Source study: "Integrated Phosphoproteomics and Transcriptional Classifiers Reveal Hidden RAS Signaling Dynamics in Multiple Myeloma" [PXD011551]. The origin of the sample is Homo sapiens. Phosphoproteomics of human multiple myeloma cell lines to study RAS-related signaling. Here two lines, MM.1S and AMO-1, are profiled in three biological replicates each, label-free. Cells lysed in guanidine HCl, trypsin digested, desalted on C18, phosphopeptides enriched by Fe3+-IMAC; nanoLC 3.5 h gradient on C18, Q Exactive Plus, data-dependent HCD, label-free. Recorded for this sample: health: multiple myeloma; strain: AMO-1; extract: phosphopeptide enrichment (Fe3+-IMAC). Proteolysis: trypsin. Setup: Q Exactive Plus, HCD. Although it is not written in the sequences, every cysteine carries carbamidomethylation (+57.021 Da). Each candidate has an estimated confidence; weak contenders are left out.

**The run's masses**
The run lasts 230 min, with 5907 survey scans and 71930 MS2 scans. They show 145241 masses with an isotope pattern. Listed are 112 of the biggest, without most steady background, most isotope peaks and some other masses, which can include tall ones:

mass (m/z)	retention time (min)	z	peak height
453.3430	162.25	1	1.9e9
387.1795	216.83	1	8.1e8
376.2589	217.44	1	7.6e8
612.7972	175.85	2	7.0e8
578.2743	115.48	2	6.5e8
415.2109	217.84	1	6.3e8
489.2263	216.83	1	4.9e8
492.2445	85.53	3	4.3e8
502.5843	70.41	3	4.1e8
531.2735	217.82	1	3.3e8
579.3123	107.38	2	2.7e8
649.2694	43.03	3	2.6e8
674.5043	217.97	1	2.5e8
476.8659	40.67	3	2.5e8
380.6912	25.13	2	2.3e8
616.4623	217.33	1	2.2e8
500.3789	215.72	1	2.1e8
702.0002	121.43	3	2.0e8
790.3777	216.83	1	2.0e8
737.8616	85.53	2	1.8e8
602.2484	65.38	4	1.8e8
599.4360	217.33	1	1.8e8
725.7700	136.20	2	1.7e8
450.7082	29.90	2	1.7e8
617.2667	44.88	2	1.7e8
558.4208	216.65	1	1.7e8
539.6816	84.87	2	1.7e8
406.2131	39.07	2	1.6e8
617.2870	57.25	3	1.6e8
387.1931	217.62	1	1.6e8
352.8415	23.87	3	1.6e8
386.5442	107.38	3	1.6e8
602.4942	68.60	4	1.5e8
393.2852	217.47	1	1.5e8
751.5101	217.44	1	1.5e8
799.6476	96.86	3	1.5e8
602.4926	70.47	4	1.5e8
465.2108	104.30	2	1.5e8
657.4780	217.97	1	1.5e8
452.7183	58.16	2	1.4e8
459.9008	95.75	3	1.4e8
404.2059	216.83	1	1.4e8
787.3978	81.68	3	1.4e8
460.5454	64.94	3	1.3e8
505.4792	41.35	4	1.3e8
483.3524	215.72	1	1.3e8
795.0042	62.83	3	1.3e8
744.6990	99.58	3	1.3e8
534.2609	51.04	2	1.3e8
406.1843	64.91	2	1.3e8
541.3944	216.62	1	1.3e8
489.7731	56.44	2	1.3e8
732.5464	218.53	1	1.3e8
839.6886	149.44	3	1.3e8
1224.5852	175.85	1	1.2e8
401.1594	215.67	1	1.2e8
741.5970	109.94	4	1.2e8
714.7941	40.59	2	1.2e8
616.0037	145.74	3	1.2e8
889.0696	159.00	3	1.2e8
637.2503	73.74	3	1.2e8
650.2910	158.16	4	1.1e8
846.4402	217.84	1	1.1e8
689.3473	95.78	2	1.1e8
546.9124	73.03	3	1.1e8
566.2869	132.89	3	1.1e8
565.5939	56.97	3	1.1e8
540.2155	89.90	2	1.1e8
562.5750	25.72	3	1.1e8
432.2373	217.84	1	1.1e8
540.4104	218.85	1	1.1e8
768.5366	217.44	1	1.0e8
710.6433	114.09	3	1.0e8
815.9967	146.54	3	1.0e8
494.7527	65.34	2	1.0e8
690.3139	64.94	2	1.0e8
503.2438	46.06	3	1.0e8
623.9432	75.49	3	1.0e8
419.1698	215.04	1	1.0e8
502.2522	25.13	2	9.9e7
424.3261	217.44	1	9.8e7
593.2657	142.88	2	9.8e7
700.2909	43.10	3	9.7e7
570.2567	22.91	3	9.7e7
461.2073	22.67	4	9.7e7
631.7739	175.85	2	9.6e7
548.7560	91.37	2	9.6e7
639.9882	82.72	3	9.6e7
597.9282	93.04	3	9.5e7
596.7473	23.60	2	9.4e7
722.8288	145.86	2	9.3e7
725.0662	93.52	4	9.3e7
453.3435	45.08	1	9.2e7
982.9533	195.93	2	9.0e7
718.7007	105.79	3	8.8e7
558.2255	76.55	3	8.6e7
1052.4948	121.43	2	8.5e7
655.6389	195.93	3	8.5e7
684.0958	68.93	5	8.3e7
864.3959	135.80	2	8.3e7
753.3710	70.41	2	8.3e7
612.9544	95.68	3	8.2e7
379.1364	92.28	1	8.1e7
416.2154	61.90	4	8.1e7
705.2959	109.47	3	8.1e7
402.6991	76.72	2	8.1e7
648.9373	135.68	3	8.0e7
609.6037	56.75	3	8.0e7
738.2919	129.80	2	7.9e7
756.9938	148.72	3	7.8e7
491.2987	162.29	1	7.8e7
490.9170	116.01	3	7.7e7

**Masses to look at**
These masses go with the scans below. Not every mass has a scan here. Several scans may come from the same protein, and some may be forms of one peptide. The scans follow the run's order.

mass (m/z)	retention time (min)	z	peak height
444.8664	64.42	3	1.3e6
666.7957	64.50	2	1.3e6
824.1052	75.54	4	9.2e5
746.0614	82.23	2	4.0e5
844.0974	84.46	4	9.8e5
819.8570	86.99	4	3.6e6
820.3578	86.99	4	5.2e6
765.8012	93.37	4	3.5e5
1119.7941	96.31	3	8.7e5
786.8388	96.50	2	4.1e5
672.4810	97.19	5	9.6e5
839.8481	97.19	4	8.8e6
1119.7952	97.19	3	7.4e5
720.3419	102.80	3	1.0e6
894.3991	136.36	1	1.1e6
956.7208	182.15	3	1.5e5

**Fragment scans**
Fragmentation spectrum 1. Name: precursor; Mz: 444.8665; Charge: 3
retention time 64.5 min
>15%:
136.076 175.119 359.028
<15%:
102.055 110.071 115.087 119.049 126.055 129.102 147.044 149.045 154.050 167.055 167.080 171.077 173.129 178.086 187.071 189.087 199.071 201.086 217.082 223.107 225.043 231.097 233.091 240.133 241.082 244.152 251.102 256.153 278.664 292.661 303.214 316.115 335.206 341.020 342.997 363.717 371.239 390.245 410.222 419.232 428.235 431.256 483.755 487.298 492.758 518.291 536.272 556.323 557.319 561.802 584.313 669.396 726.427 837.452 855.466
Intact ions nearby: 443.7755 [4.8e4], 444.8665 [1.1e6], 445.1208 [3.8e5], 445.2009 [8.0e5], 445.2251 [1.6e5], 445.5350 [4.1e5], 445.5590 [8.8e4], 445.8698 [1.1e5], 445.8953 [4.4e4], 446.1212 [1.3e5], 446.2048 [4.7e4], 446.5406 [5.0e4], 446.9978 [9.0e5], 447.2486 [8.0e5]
Explained peaks: 102.06 -> imm. E | 136.08 -> imm. Y | 175.12 -> y1 | 187.07 -> int EG | 189.09 -> int SE-CO | 199.07 -> int SE-H2O | 217.08 -> int SE | 223.11 -> a2 | 233.09 -> b2-H2O | 244.15 -> y4++ | 251.10 -> b2 | 278.66 -> y5-H3PO4++ | 303.21 -> y2 | 316.12 -> int EEG | 335.21 -> y6-H3PO4++ | 363.72 -> y7-H3PO4++ | 390.25 -> y3 | 428.24 -> y8-H3PO4++ | 487.30 -> y4 | 492.76 -> y9-H3PO4++ | 536.27 -> y10-H3PO4++ | 556.32 -> y5-H3PO4 | 726.43 -> y7-H3PO4 | 855.47 -> y8-H3PO4
Proposed peptide: YSEEGLS[Phospho]PSKR
Confidence in the match: firm, 99%

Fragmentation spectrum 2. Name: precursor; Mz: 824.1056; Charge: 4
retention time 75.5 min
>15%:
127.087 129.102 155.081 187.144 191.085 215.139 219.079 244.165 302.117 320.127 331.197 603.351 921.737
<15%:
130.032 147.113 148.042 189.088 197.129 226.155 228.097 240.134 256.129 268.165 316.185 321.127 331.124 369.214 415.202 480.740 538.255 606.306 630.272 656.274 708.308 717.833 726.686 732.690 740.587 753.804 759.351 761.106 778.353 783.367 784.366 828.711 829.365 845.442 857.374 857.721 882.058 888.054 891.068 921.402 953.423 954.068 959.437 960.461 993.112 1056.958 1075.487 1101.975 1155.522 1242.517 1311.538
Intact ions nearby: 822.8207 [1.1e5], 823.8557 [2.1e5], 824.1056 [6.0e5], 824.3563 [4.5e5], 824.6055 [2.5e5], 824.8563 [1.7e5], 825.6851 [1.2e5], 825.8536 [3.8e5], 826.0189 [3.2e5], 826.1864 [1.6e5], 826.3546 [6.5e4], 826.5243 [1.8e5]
Explained peaks: 129.10 -> y1-H2O | 147.11 -> y1 | 155.08 -> b2-CH4SO | 187.14 -> int TL-CO | 189.09 -> int TS | 191.09 -> a2 | 197.13 -> int TL-H2O | 215.14 -> int TL | 219.08 -> b2 | 226.16 -> y2-H2O | 244.17 -> y2 | 256.13 -> b3-CH4SO | 302.12 -> b3-H2O | 316.19 -> int TLT | 320.13 -> b3 | 331.12 -> int SGGE | 331.20 -> y3 | 369.21 -> b4-CH4SO | 415.20 -> b4-H2O | 480.74 -> y9++ | 538.26 -> y10++ | 603.35 -> y6 | 630.27 -> y12-H2O++ | 753.80 -> y14-H3PO4++ | 845.44 -> y8 | 954.07 -> y26+++ | 959.44 -> b18-H3PO4++ | 1101.98 -> y20-H3PO4++
Proposed peptide: M[Oxidation]ATLTSGGEKPNKDLES[Phospho]CSDDDNQGSKSPK at M+1
Confidence in the match: tentative, 50%
Other contenders: M[Oxidation]ATLTSGGEKPNKDLESCS[Phospho]DDDNQGSKSPK at M+1 (speculative, 35%)
The site of the modification is ambiguous.

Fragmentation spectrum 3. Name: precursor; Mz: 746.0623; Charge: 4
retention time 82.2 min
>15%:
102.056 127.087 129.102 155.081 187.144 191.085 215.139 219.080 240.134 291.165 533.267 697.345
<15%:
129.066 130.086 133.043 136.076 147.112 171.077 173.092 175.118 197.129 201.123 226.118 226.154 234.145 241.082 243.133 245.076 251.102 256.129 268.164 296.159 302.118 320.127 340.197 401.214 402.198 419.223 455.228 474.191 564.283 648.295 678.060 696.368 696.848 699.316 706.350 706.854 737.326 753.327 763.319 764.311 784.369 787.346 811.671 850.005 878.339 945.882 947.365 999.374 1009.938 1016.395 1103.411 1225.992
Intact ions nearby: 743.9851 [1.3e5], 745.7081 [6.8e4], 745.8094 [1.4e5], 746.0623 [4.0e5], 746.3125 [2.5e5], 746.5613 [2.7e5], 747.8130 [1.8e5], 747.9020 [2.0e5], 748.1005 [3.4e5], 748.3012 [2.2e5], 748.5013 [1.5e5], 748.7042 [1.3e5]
Explained peaks: 102.06 -> imm. E | 129.10 -> y1-H2O | 130.09 -> y1-NH3 | 133.04 -> imm. C(cam) | 147.11 -> y1 | 155.08 -> b2-CH4SO | 191.09 -> a2 | 219.08 -> b2 | 234.15 -> y2 | 256.13 -> b3-CH4SO | 291.17 -> y3 | 302.12 -> b3-H2O | 320.13 -> b3 | 340.20 -> int KPN | 401.21 -> y4-H2O | 402.20 -> y4-NH3 | 419.22 -> y4 | 474.19 -> y9-H3PO4++ | 533.27 -> y5 | 648.30 -> y6 | 697.35 -> int PNKDLE | 763.32 -> y7 | 850.01 -> y23+++ | 878.34 -> y8 | 945.88 -> y17-H3PO4++ | 947.37 -> y9-H3PO4 | 1009.94 -> y18-H3PO4++
Proposed peptide: M[Oxidation]ATLTSGGEKPNKDLESCS[Phospho]DDDNQGSK at M+1
Confidence in the match: fair, 75%
Other contenders: M[Oxidation]ATLTSGGEKPNKDLES[Phospho]CSDDDNQGSK at M+1 (speculative, 25%)
The site of the modification is ambiguous.

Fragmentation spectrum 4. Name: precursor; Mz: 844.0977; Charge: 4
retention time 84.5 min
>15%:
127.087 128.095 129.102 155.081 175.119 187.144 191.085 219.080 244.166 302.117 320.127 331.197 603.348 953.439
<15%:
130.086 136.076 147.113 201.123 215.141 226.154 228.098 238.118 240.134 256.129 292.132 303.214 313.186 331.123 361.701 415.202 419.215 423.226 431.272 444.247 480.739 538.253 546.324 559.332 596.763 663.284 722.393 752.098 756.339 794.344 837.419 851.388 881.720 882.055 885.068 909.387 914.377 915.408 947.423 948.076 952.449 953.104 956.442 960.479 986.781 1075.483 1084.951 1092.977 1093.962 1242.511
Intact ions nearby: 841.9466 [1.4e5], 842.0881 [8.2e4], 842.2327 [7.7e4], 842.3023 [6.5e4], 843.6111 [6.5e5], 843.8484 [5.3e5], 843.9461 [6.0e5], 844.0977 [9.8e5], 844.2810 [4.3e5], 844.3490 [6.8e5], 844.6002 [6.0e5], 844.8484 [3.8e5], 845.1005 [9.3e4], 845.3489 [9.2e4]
Explained peaks: 129.10 -> y1-H2O | 130.09 -> y1-NH3 | 147.11 -> y1 | 155.08 -> b2-CH4SO | 191.09 -> a2 | 219.08 -> b2 | 226.15 -> y2-H2O | 244.17 -> y2 | 256.13 -> b3-CH4SO | 292.13 -> a3 | 302.12 -> b3-H2O | 313.19 -> y3-H2O | 320.13 -> b3 | 331.20 -> y3 | 415.20 -> b4-H2O | 423.23 -> y8++ | 480.74 -> y9++ | 538.25 -> y10++ | 546.32 -> y5 | 603.35 -> y6 | 960.48 -> y9
Proposed peptide: M[Oxidation]ATLTS[Phospho]GGEKPNKDLES[Phospho]CSDDDNQGSKSPK at M+1
Confidence in the match: speculative, 30%
Other contenders: M[Oxidation]ATLTSGGEKPNKDLES[Phospho]CS[Phospho]DDDNQGSKSPK at M+1 (speculative, 20%); M[Oxidation]ATLTS[Phospho]GGEKPNKDLESCS[Phospho]DDDNQGSKSPK at M+1 (speculative, 15%); M[Oxidation]ATLT[Phospho]SGGEKPNKDLES[Phospho]CSDDDNQGSKSPK at M+1 (speculative, 10%)
The site of the modification is ambiguous.

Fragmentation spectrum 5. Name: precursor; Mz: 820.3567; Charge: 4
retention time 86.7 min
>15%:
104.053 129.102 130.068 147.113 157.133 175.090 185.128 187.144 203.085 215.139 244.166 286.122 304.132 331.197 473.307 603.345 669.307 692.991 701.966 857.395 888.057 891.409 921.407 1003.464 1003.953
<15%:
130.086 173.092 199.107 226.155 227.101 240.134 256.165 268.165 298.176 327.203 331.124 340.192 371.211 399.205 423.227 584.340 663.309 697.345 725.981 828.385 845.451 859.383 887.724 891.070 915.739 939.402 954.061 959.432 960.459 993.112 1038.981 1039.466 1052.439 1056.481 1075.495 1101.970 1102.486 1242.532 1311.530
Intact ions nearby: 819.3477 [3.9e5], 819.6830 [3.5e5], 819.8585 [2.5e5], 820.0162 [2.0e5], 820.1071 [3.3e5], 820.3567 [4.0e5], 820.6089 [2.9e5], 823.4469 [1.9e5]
Explained peaks: 104.05 -> imm. M | 129.10 -> y1-H2O | 130.09 -> y1-NH3 | 147.11 -> y1 | 175.09 -> a2 | 203.09 -> b2 | 226.16 -> y2-H2O | 244.17 -> y2 | 286.12 -> b3-H2O | 304.13 -> b3 | 331.12 -> int SGGE | 331.20 -> y3 | 399.21 -> b4-H2O | 423.23 -> y8++ | 603.35 -> y6 | 845.45 -> y8 | 954.06 -> y26+++ | 1075.50 -> y10
Proposed peptide: MATLTSGGEKPNKDLES[Phospho]CSDDDNQGSKSPK at M+2
Confidence in the match: speculative, 35%
Other contenders: MATLTSGGEKPNKDLESCS[Phospho]DDDNQGSKSPK at M+2 (speculative, 25%); MATLTS[Phospho]GGEKPNKDLESCSDDDNQGSKSPK at M+2 (speculative, 20%); MATLT[Phospho]SGGEKPNKDLESCSDDDNQGSKSPK at M+2 (speculative, 5%)
The site of the modification is ambiguous.

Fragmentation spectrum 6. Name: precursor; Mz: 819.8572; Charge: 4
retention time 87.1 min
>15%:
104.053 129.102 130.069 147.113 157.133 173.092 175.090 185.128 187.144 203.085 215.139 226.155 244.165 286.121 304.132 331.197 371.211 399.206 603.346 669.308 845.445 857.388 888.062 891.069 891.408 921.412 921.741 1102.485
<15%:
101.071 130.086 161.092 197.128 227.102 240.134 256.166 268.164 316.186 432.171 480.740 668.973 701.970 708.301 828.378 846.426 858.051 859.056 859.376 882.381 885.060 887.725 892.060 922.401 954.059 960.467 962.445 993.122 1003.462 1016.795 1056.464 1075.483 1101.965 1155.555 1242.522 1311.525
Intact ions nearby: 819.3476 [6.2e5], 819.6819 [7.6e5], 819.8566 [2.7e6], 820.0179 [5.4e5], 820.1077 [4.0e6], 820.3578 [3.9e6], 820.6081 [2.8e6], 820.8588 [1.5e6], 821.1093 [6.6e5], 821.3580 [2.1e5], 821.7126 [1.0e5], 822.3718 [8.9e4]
Explained peaks: 101.07 -> imm. Q | 104.05 -> imm. M | 129.10 -> y1-H2O | 130.09 -> y1-NH3 | 147.11 -> y1 | 173.09 -> int AT | 175.09 -> a2 | 187.14 -> int TL-CO | 197.13 -> int TL-H2O | 203.09 -> b2 | 215.14 -> int TL | 226.16 -> y2-H2O | 244.17 -> y2 | 286.12 -> b3-H2O | 304.13 -> b3 | 316.19 -> int TLT | 331.20 -> y3 | 399.21 -> b4-H2O | 480.74 -> y9++ | 603.35 -> y6 | 845.45 -> y8 | 954.06 -> y26+++ | 960.47 -> y9
Proposed peptide: MATLTSGGEKPNKDLES[Phospho]CSDDDNQGSKSPK
Confidence in the match: tentative, 40%
Other contenders: MATLTSGGEKPNKDLESCS[Phospho]DDDNQGSKSPK (speculative, 25%); MATLTS[Phospho]GGEKPNKDLESCSDDDNQGSKSPK (speculative, 20%); MATLT[Phospho]SGGEKPNKDLESCSDDDNQGSKSPK (speculative, 5%)
The site of the modification is ambiguous.

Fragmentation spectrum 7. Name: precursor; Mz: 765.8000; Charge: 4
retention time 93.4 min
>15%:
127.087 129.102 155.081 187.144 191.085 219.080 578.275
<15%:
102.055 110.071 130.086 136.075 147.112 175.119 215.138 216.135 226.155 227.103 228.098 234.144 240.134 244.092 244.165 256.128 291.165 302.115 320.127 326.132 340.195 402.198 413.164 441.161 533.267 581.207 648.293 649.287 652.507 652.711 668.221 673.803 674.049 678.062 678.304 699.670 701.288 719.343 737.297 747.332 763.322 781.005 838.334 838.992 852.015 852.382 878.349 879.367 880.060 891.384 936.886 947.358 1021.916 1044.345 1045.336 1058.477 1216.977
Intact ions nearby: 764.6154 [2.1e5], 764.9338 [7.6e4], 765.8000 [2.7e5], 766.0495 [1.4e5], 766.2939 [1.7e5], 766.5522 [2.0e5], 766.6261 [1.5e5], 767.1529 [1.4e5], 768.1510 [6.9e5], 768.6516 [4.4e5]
Explained peaks: 102.06 -> imm. E | 129.10 -> y1-H2O | 130.09 -> y1-NH3 | 147.11 -> y1 | 155.08 -> b2-CH4SO | 191.09 -> a2 | 216.14 -> y2-H2O | 219.08 -> b2 | 234.14 -> y2 | 244.09 -> int GGE | 256.13 -> b3-CH4SO | 291.17 -> y3 | 302.12 -> b3-H2O | 320.13 -> b3 | 340.20 -> int KPN | 402.20 -> y4-NH3 | 533.27 -> y5 | 648.29 -> y6 | 678.30 -> b7 | 763.32 -> y7 | 878.35 -> y8 | 947.36 -> y9-H3PO4 | 1045.34 -> y9
Proposed peptide: M[Oxidation]ATLTSGGEKPNKDLES[Phospho]CS[Phospho]DDDNQGSK
Confidence in the match: tentative, 45%
Other contenders: M[Oxidation]ATLTS[Phospho]GGEKPNKDLESCS[Phospho]DDDNQGSK (speculative, 20%); M[Oxidation]ATLT[Phospho]SGGEKPNKDLESCS[Phospho]DDDNQGSK (speculative, 15%)
The site of the modification is ambiguous.

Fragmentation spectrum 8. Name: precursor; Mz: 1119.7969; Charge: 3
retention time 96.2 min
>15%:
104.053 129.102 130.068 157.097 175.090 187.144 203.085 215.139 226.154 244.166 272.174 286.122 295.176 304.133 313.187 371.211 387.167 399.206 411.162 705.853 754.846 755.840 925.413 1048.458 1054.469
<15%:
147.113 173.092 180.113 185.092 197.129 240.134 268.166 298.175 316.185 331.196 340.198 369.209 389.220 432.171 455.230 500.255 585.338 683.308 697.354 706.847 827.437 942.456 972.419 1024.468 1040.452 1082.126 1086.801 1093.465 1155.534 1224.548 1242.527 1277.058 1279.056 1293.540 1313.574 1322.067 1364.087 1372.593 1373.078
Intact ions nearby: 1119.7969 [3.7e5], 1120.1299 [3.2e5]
Explained peaks: 104.05 -> imm. M | 129.10 -> y1-H2O | 147.11 -> y1 | 157.10 -> y3-H3PO4++ | 173.09 -> int AT | 175.09 -> a2 | 187.14 -> int TL-CO | 197.13 -> int TL-H2O | 203.09 -> b2 | 215.14 -> int TL | 226.15 -> y2-H2O | 244.17 -> y2 | 286.12 -> b3-H2O | 298.18 -> int TLT-H2O | 304.13 -> b3 | 313.19 -> y3-H3PO4 | 316.19 -> int TLT | 340.20 -> int KPN | 399.21 -> b4-H2O | 411.16 -> y3 | 500.26 -> b5-H2O | 585.34 -> y6-H3PO4 | 683.31 -> y6 | 697.35 -> int PNKDLE | 706.85 -> b14-H3PO4++ | 755.84 -> b14++ | 827.44 -> y8-H3PO4 | 925.41 -> y8 | 942.46 -> y9-H3PO4 | 1086.80 -> prec-H3PO4+++
Proposed peptide: MATLTS[Phospho]GGEKPNKDLESCSDDDNQGSKS[Phospho]PK at M+1
Confidence in the match: tentative, 45%
Other contenders: MATLT[Phospho]SGGEKPNKDLESCSDDDNQGSKS[Phospho]PK at M+1 (speculative, 25%); MATLTSGGEKPNKDLESCS[Phospho]DDDNQGSKS[Phospho]PK at M+1 (speculative, 10%); MATLTSGGEKPNKDLES[Phospho]CSDDDNQGSKS[Phospho]PK at M+1 (speculative, 10%)
The site of the modification is ambiguous.

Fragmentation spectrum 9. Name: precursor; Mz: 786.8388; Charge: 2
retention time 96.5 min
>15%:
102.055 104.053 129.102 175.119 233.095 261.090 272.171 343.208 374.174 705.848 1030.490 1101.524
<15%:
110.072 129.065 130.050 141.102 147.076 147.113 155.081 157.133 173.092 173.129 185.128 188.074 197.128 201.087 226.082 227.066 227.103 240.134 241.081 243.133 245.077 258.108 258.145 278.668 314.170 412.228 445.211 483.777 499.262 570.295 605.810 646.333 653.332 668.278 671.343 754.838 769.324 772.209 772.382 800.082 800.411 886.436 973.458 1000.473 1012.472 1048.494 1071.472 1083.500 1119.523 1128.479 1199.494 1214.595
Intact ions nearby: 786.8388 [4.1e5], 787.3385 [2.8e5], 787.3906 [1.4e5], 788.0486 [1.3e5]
Explained peaks: 102.06 -> imm. E | 104.05 -> imm. M | 129.07 -> int AG | 155.08 -> int TA-H2O | 157.13 -> int LA-CO | 173.09 -> int TA | 175.12 -> y1 | 185.13 -> int LA | 233.10 -> a2 | 243.13 -> int EL | 261.09 -> b2 | 314.17 -> int ELA | 343.21 -> y3 | 374.17 -> b3 | 412.23 -> y4-H3PO4 | 445.21 -> b4 | 499.26 -> y5-H3PO4 | 570.30 -> y6-H3PO4 | 668.28 -> y6 | 671.34 -> y7-H3PO4 | 769.32 -> y7 | 886.44 -> y9-H3PO4 | 1030.49 -> y11-H3PO4 | 1101.52 -> y12-H3PO4 | 1199.49 -> y12
Proposed peptide: MELAGSNTTASS[Phospho]PAR
Confidence in the match: firm, 98%

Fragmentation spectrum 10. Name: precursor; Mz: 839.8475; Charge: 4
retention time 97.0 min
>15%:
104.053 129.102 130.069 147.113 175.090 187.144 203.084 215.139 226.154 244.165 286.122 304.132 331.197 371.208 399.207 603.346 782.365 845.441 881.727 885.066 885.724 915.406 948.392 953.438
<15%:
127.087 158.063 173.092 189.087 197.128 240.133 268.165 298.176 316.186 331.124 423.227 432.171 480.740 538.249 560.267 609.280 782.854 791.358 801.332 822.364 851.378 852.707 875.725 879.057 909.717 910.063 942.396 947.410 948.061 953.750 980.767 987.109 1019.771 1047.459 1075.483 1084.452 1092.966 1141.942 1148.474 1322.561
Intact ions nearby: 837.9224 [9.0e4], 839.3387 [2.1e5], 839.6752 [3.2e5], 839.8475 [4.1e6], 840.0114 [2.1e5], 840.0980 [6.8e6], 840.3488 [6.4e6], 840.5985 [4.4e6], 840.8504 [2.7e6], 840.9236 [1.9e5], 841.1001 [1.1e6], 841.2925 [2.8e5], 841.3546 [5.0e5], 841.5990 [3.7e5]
Explained peaks: 104.05 -> imm. M | 129.10 -> y1-H2O | 147.11 -> y1 | 173.09 -> int AT | 175.09 -> a2 | 187.14 -> int TL-CO | 197.13 -> int TL-H2O | 203.08 -> b2 | 215.14 -> int TL | 226.15 -> y2-H2O | 244.17 -> y2 | 286.12 -> b3-H2O | 298.18 -> int TLT-H2O | 304.13 -> b3 | 316.19 -> int TLT | 331.20 -> y3 | 399.21 -> b4-H2O | 423.23 -> y8++ | 480.74 -> y9++ | 538.25 -> y10++ | 603.35 -> y6 | 845.44 -> y8
Proposed peptide: MATLTS[Phospho]GGEKPNKDLES[Phospho]CSDDDNQGSKSPK
Confidence in the match: speculative, 35%
Other contenders: MATLTSGGEKPNKDLES[Phospho]CS[Phospho]DDDNQGSKSPK (speculative, 20%); MATLTS[Phospho]GGEKPNKDLESCS[Phospho]DDDNQGSKSPK (speculative, 15%); MATLT[Phospho]SGGEKPNKDLES[Phospho]CSDDDNQGSKSPK (speculative, 10%)
The site of the modification is ambiguous.

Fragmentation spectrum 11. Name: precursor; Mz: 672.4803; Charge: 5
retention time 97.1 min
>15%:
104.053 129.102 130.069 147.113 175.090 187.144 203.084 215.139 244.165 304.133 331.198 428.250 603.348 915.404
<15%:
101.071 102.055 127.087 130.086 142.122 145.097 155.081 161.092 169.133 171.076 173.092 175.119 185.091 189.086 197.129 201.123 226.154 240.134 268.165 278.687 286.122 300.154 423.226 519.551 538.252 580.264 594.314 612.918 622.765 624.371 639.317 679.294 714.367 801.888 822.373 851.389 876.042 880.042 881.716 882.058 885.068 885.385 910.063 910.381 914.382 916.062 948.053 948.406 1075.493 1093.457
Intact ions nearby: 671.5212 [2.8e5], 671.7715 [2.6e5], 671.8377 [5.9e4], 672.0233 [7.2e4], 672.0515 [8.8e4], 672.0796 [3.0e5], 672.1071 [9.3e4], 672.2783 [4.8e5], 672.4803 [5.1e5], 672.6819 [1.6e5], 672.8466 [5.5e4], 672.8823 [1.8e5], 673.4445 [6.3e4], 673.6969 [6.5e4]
Explained peaks: 101.07 -> imm. Q | 102.06 -> imm. E | 104.05 -> imm. M | 129.10 -> y1-H2O | 130.09 -> y1-NH3 | 147.11 -> y1 | 175.09 -> a2 | 203.08 -> b2 | 226.15 -> y2-H2O | 244.17 -> y2 | 286.12 -> b3-H2O | 304.13 -> b3 | 331.20 -> y3 | 423.23 -> y8++ | 538.25 -> y10++ | 603.35 -> y6 | 1075.49 -> y10
Proposed peptide: MATLTS[Phospho]GGEKPNKDLES[Phospho]CSDDDNQGSKSPK at M+2
Confidence in the match: speculative, 25%
Other contenders: MATLT[Phospho]SGGEKPNKDLES[Phospho]CSDDDNQGSKSPK at M+2 (speculative, 15%); MATLTS[Phospho]GGEKPNKDLESCS[Phospho]DDDNQGSKSPK at M+2 (speculative, 15%); MATLT[Phospho]SGGEKPNKDLESCS[Phospho]DDDNQGSKSPK at M+2 (speculative, 10%)
The site of the modification is ambiguous.

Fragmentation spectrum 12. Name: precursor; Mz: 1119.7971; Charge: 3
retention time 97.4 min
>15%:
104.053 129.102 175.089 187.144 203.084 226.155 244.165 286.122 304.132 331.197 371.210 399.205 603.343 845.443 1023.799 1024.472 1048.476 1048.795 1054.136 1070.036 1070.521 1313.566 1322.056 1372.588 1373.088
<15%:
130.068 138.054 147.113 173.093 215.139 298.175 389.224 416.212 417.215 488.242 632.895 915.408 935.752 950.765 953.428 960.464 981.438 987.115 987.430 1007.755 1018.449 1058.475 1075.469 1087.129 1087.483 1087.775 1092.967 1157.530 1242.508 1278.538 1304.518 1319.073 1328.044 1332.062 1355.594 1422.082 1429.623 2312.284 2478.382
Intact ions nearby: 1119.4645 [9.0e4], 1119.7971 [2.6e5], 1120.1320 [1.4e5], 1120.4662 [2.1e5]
Explained peaks: 104.05 -> imm. M | 129.10 -> y1-H2O | 147.11 -> y1 | 173.09 -> int AT | 175.09 -> a2 | 187.14 -> int TL-CO | 203.08 -> b2 | 215.14 -> int TL | 226.16 -> y2-H2O | 244.17 -> y2 | 286.12 -> b3-H2O | 304.13 -> b3 | 331.20 -> y3 | 389.22 -> a4 | 399.21 -> b4-H2O | 417.22 -> b4 | 603.34 -> y6 | 845.44 -> y8 | 960.46 -> y9 | 1058.48 -> y10-NH3
Proposed peptide: MATLTSGGEKPNKDLES[Phospho]CS[Phospho]DDDNQGSKSPK at M+1
Confidence in the match: speculative, 30%
Other contenders: MATLTS[Phospho]GGEKPNKDLES[Phospho]CSDDDNQGSKSPK at M+1 (speculative, 25%); MATLTS[Phospho]GGEKPNKDLESCS[Phospho]DDDNQGSKSPK at M+1 (speculative, 15%); MATLT[Phospho]SGGEKPNKDLES[Phospho]CSDDDNQGSKSPK at M+1 (speculative, 10%)
The site of the modification is ambiguous.

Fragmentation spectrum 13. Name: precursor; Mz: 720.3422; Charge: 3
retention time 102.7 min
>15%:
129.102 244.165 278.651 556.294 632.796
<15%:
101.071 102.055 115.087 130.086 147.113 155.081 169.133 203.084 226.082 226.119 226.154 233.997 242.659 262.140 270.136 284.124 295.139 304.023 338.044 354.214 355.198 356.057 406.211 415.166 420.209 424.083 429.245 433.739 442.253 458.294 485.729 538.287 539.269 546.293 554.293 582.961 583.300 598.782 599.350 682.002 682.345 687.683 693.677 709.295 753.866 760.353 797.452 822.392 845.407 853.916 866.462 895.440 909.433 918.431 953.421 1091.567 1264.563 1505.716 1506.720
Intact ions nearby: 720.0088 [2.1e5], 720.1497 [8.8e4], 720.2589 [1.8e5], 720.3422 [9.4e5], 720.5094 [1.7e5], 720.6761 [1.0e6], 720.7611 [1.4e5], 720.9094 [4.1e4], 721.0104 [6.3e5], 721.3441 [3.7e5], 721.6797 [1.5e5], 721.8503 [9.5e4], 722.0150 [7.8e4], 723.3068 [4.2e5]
Explained peaks: 101.07 -> imm. Q | 102.06 -> imm. E | 129.10 -> y1-H2O | 130.09 -> y1-NH3 | 147.11 -> y1 | 155.08 -> int PG | 226.12 -> int PQ | 226.15 -> y2-H2O | 244.17 -> y2 | 270.14 -> b5-NH3++ | 278.65 -> b5++ | 284.12 -> int PGE | 354.21 -> y3-H2O | 355.20 -> y3-NH3 | 415.17 -> int PGEM | 420.21 -> b8++ | 429.25 -> y4 | 433.74 -> y9-H3PO4++ | 485.73 -> b9++ | 538.29 -> b5-H2O | 539.27 -> b5-NH3 | 546.29 -> y11-H3PO4++ | 554.29 -> int PTGLGQ | 556.29 -> b5 | 599.35 -> y6 | 632.80 -> b12-H3PO4++ | 687.68 -> prec-H3PO4+++ | 760.35 -> b15-H3PO4++ | 797.45 -> y8 | 822.39 -> b8-NH3 | 845.41 -> b17-H3PO4++ | 909.43 -> b18-H3PO4++ | 953.42 -> b9-NH3
Proposed peptide: RRAGDPGEMPQS[Phospho]PTGLGQPK
Confidence in the match: firm, 99%

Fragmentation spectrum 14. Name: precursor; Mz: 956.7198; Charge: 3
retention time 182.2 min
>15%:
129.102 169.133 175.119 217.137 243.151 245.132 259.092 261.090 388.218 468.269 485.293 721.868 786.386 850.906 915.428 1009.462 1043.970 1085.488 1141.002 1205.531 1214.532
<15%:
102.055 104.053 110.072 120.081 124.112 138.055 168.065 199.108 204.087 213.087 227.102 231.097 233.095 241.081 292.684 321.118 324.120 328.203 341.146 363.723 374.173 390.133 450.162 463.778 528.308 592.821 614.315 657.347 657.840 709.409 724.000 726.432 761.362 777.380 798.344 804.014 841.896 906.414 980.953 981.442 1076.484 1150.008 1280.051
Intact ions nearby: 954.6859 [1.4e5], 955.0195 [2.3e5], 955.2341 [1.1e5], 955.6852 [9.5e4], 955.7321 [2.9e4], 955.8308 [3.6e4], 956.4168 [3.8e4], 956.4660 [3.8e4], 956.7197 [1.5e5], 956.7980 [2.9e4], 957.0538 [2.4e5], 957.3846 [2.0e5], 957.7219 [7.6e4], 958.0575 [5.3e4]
Explained peaks: 102.06 -> imm. E | 104.05 -> imm. M | 175.12 -> y1 | 217.14 -> a2 | 231.10 -> int EE-CO | 233.10 -> int ME-CO | 241.08 -> int EE-H2O | 243.15 -> y4++ | 245.13 -> b2 | 259.09 -> int EE | 261.09 -> int ME | 292.68 -> y5++ | 328.20 -> y6++ | 363.72 -> y7++ | 374.17 -> b3 | 390.13 -> int MEE | 463.78 -> y9++ | 468.27 -> y4-NH3 | 485.29 -> y4 | 592.82 -> y11++ | 657.35 -> y12++ | 709.41 -> y7-NH3 | 721.87 -> y13++ | 726.43 -> y7 | 777.38 -> y14-H2O++ | 786.39 -> y14++ | 841.90 -> y15-H2O++ | 850.91 -> y15++ | 906.41 -> y16-H2O++ | 915.43 -> y16++ | 980.95 -> y17++ | 1009.46 -> y18++ | 1043.97 -> y19-H3PO4++
Proposed peptide: IMEET[Phospho]S[Phospho]GMEEEEEEESIAAVPGRR
Confidence in the match: firm, 99%

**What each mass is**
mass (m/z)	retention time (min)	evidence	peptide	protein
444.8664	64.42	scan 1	YSEEGLS[Phospho]PSKR	BAZ2A
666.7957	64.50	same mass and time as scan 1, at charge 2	YSEEGLS[Phospho]PSKR	BAZ2A
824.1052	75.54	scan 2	M[Oxidation]ATLTSGGEKPNKDLES[Phospho]CSDDDNQGSKSPK at M+1 (site uncertain)	GPATCH4
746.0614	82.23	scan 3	M[Oxidation]ATLTSGGEKPNKDLESCS[Phospho]DDDNQGSK at M+1 (site uncertain)	GPATCH4
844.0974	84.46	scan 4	M[Oxidation]ATLTS[Phospho]GGEKPNKDLES[Phospho]CSDDDNQGSKSPK at M+1 (only a guess)	GPATCH4, if the peptide is right
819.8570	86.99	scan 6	MATLTSGGEKPNKDLES[Phospho]CSDDDNQGSKSPK (site uncertain)	GPATCH4
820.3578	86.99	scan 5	MATLTSGGEKPNKDLES[Phospho]CSDDDNQGSKSPK at M+2 (site uncertain)	GPATCH4
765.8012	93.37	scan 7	M[Oxidation]ATLTSGGEKPNKDLES[Phospho]CS[Phospho]DDDNQGSK (only a guess)	GPATCH4, if the peptide is right
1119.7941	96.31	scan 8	MATLTS[Phospho]GGEKPNKDLESCSDDDNQGSKS[Phospho]PK at M+1 (site uncertain)	GPATCH4
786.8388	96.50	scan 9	MELAGSNTTASS[Phospho]PAR	BAZ2A
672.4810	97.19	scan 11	MATLTS[Phospho]GGEKPNKDLES[Phospho]CSDDDNQGSKSPK at M+2 (only a guess)	GPATCH4, if the peptide is right
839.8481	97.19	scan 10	MATLTS[Phospho]GGEKPNKDLES[Phospho]CSDDDNQGSKSPK (only a guess)	GPATCH4, if the peptide is right
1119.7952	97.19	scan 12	MATLTSGGEKPNKDLES[Phospho]CS[Phospho]DDDNQGSKSPK at M+1 (only a guess)	GPATCH4, if the peptide is right
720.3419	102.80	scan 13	RRAGDPGEMPQS[Phospho]PTGLGQPK	BAZ2A
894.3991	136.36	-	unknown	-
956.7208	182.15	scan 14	IMEET[Phospho]S[Phospho]GMEEEEEEESIAAVPGRR	BAZ2A

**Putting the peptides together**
- Scans 1, 9, 13 and 14: 4 peptides of Bromodomain adjacent to zinc finger domain protein 2A (BAZ2A, Q9UIF9). These scans cover residues 1046-1069, 1173-1187, 1386-1405 and 1777-1787 of its 1905 residues.
- Scans 2, 3, 5, 6 and 8: 2 peptides of G patch domain-containing protein 4 (GPATCH4, Q5T3I0). These scans cover residues 112-141 of its 446 residues. Scans 4, 7, 10, 11 and 12 may belong here too.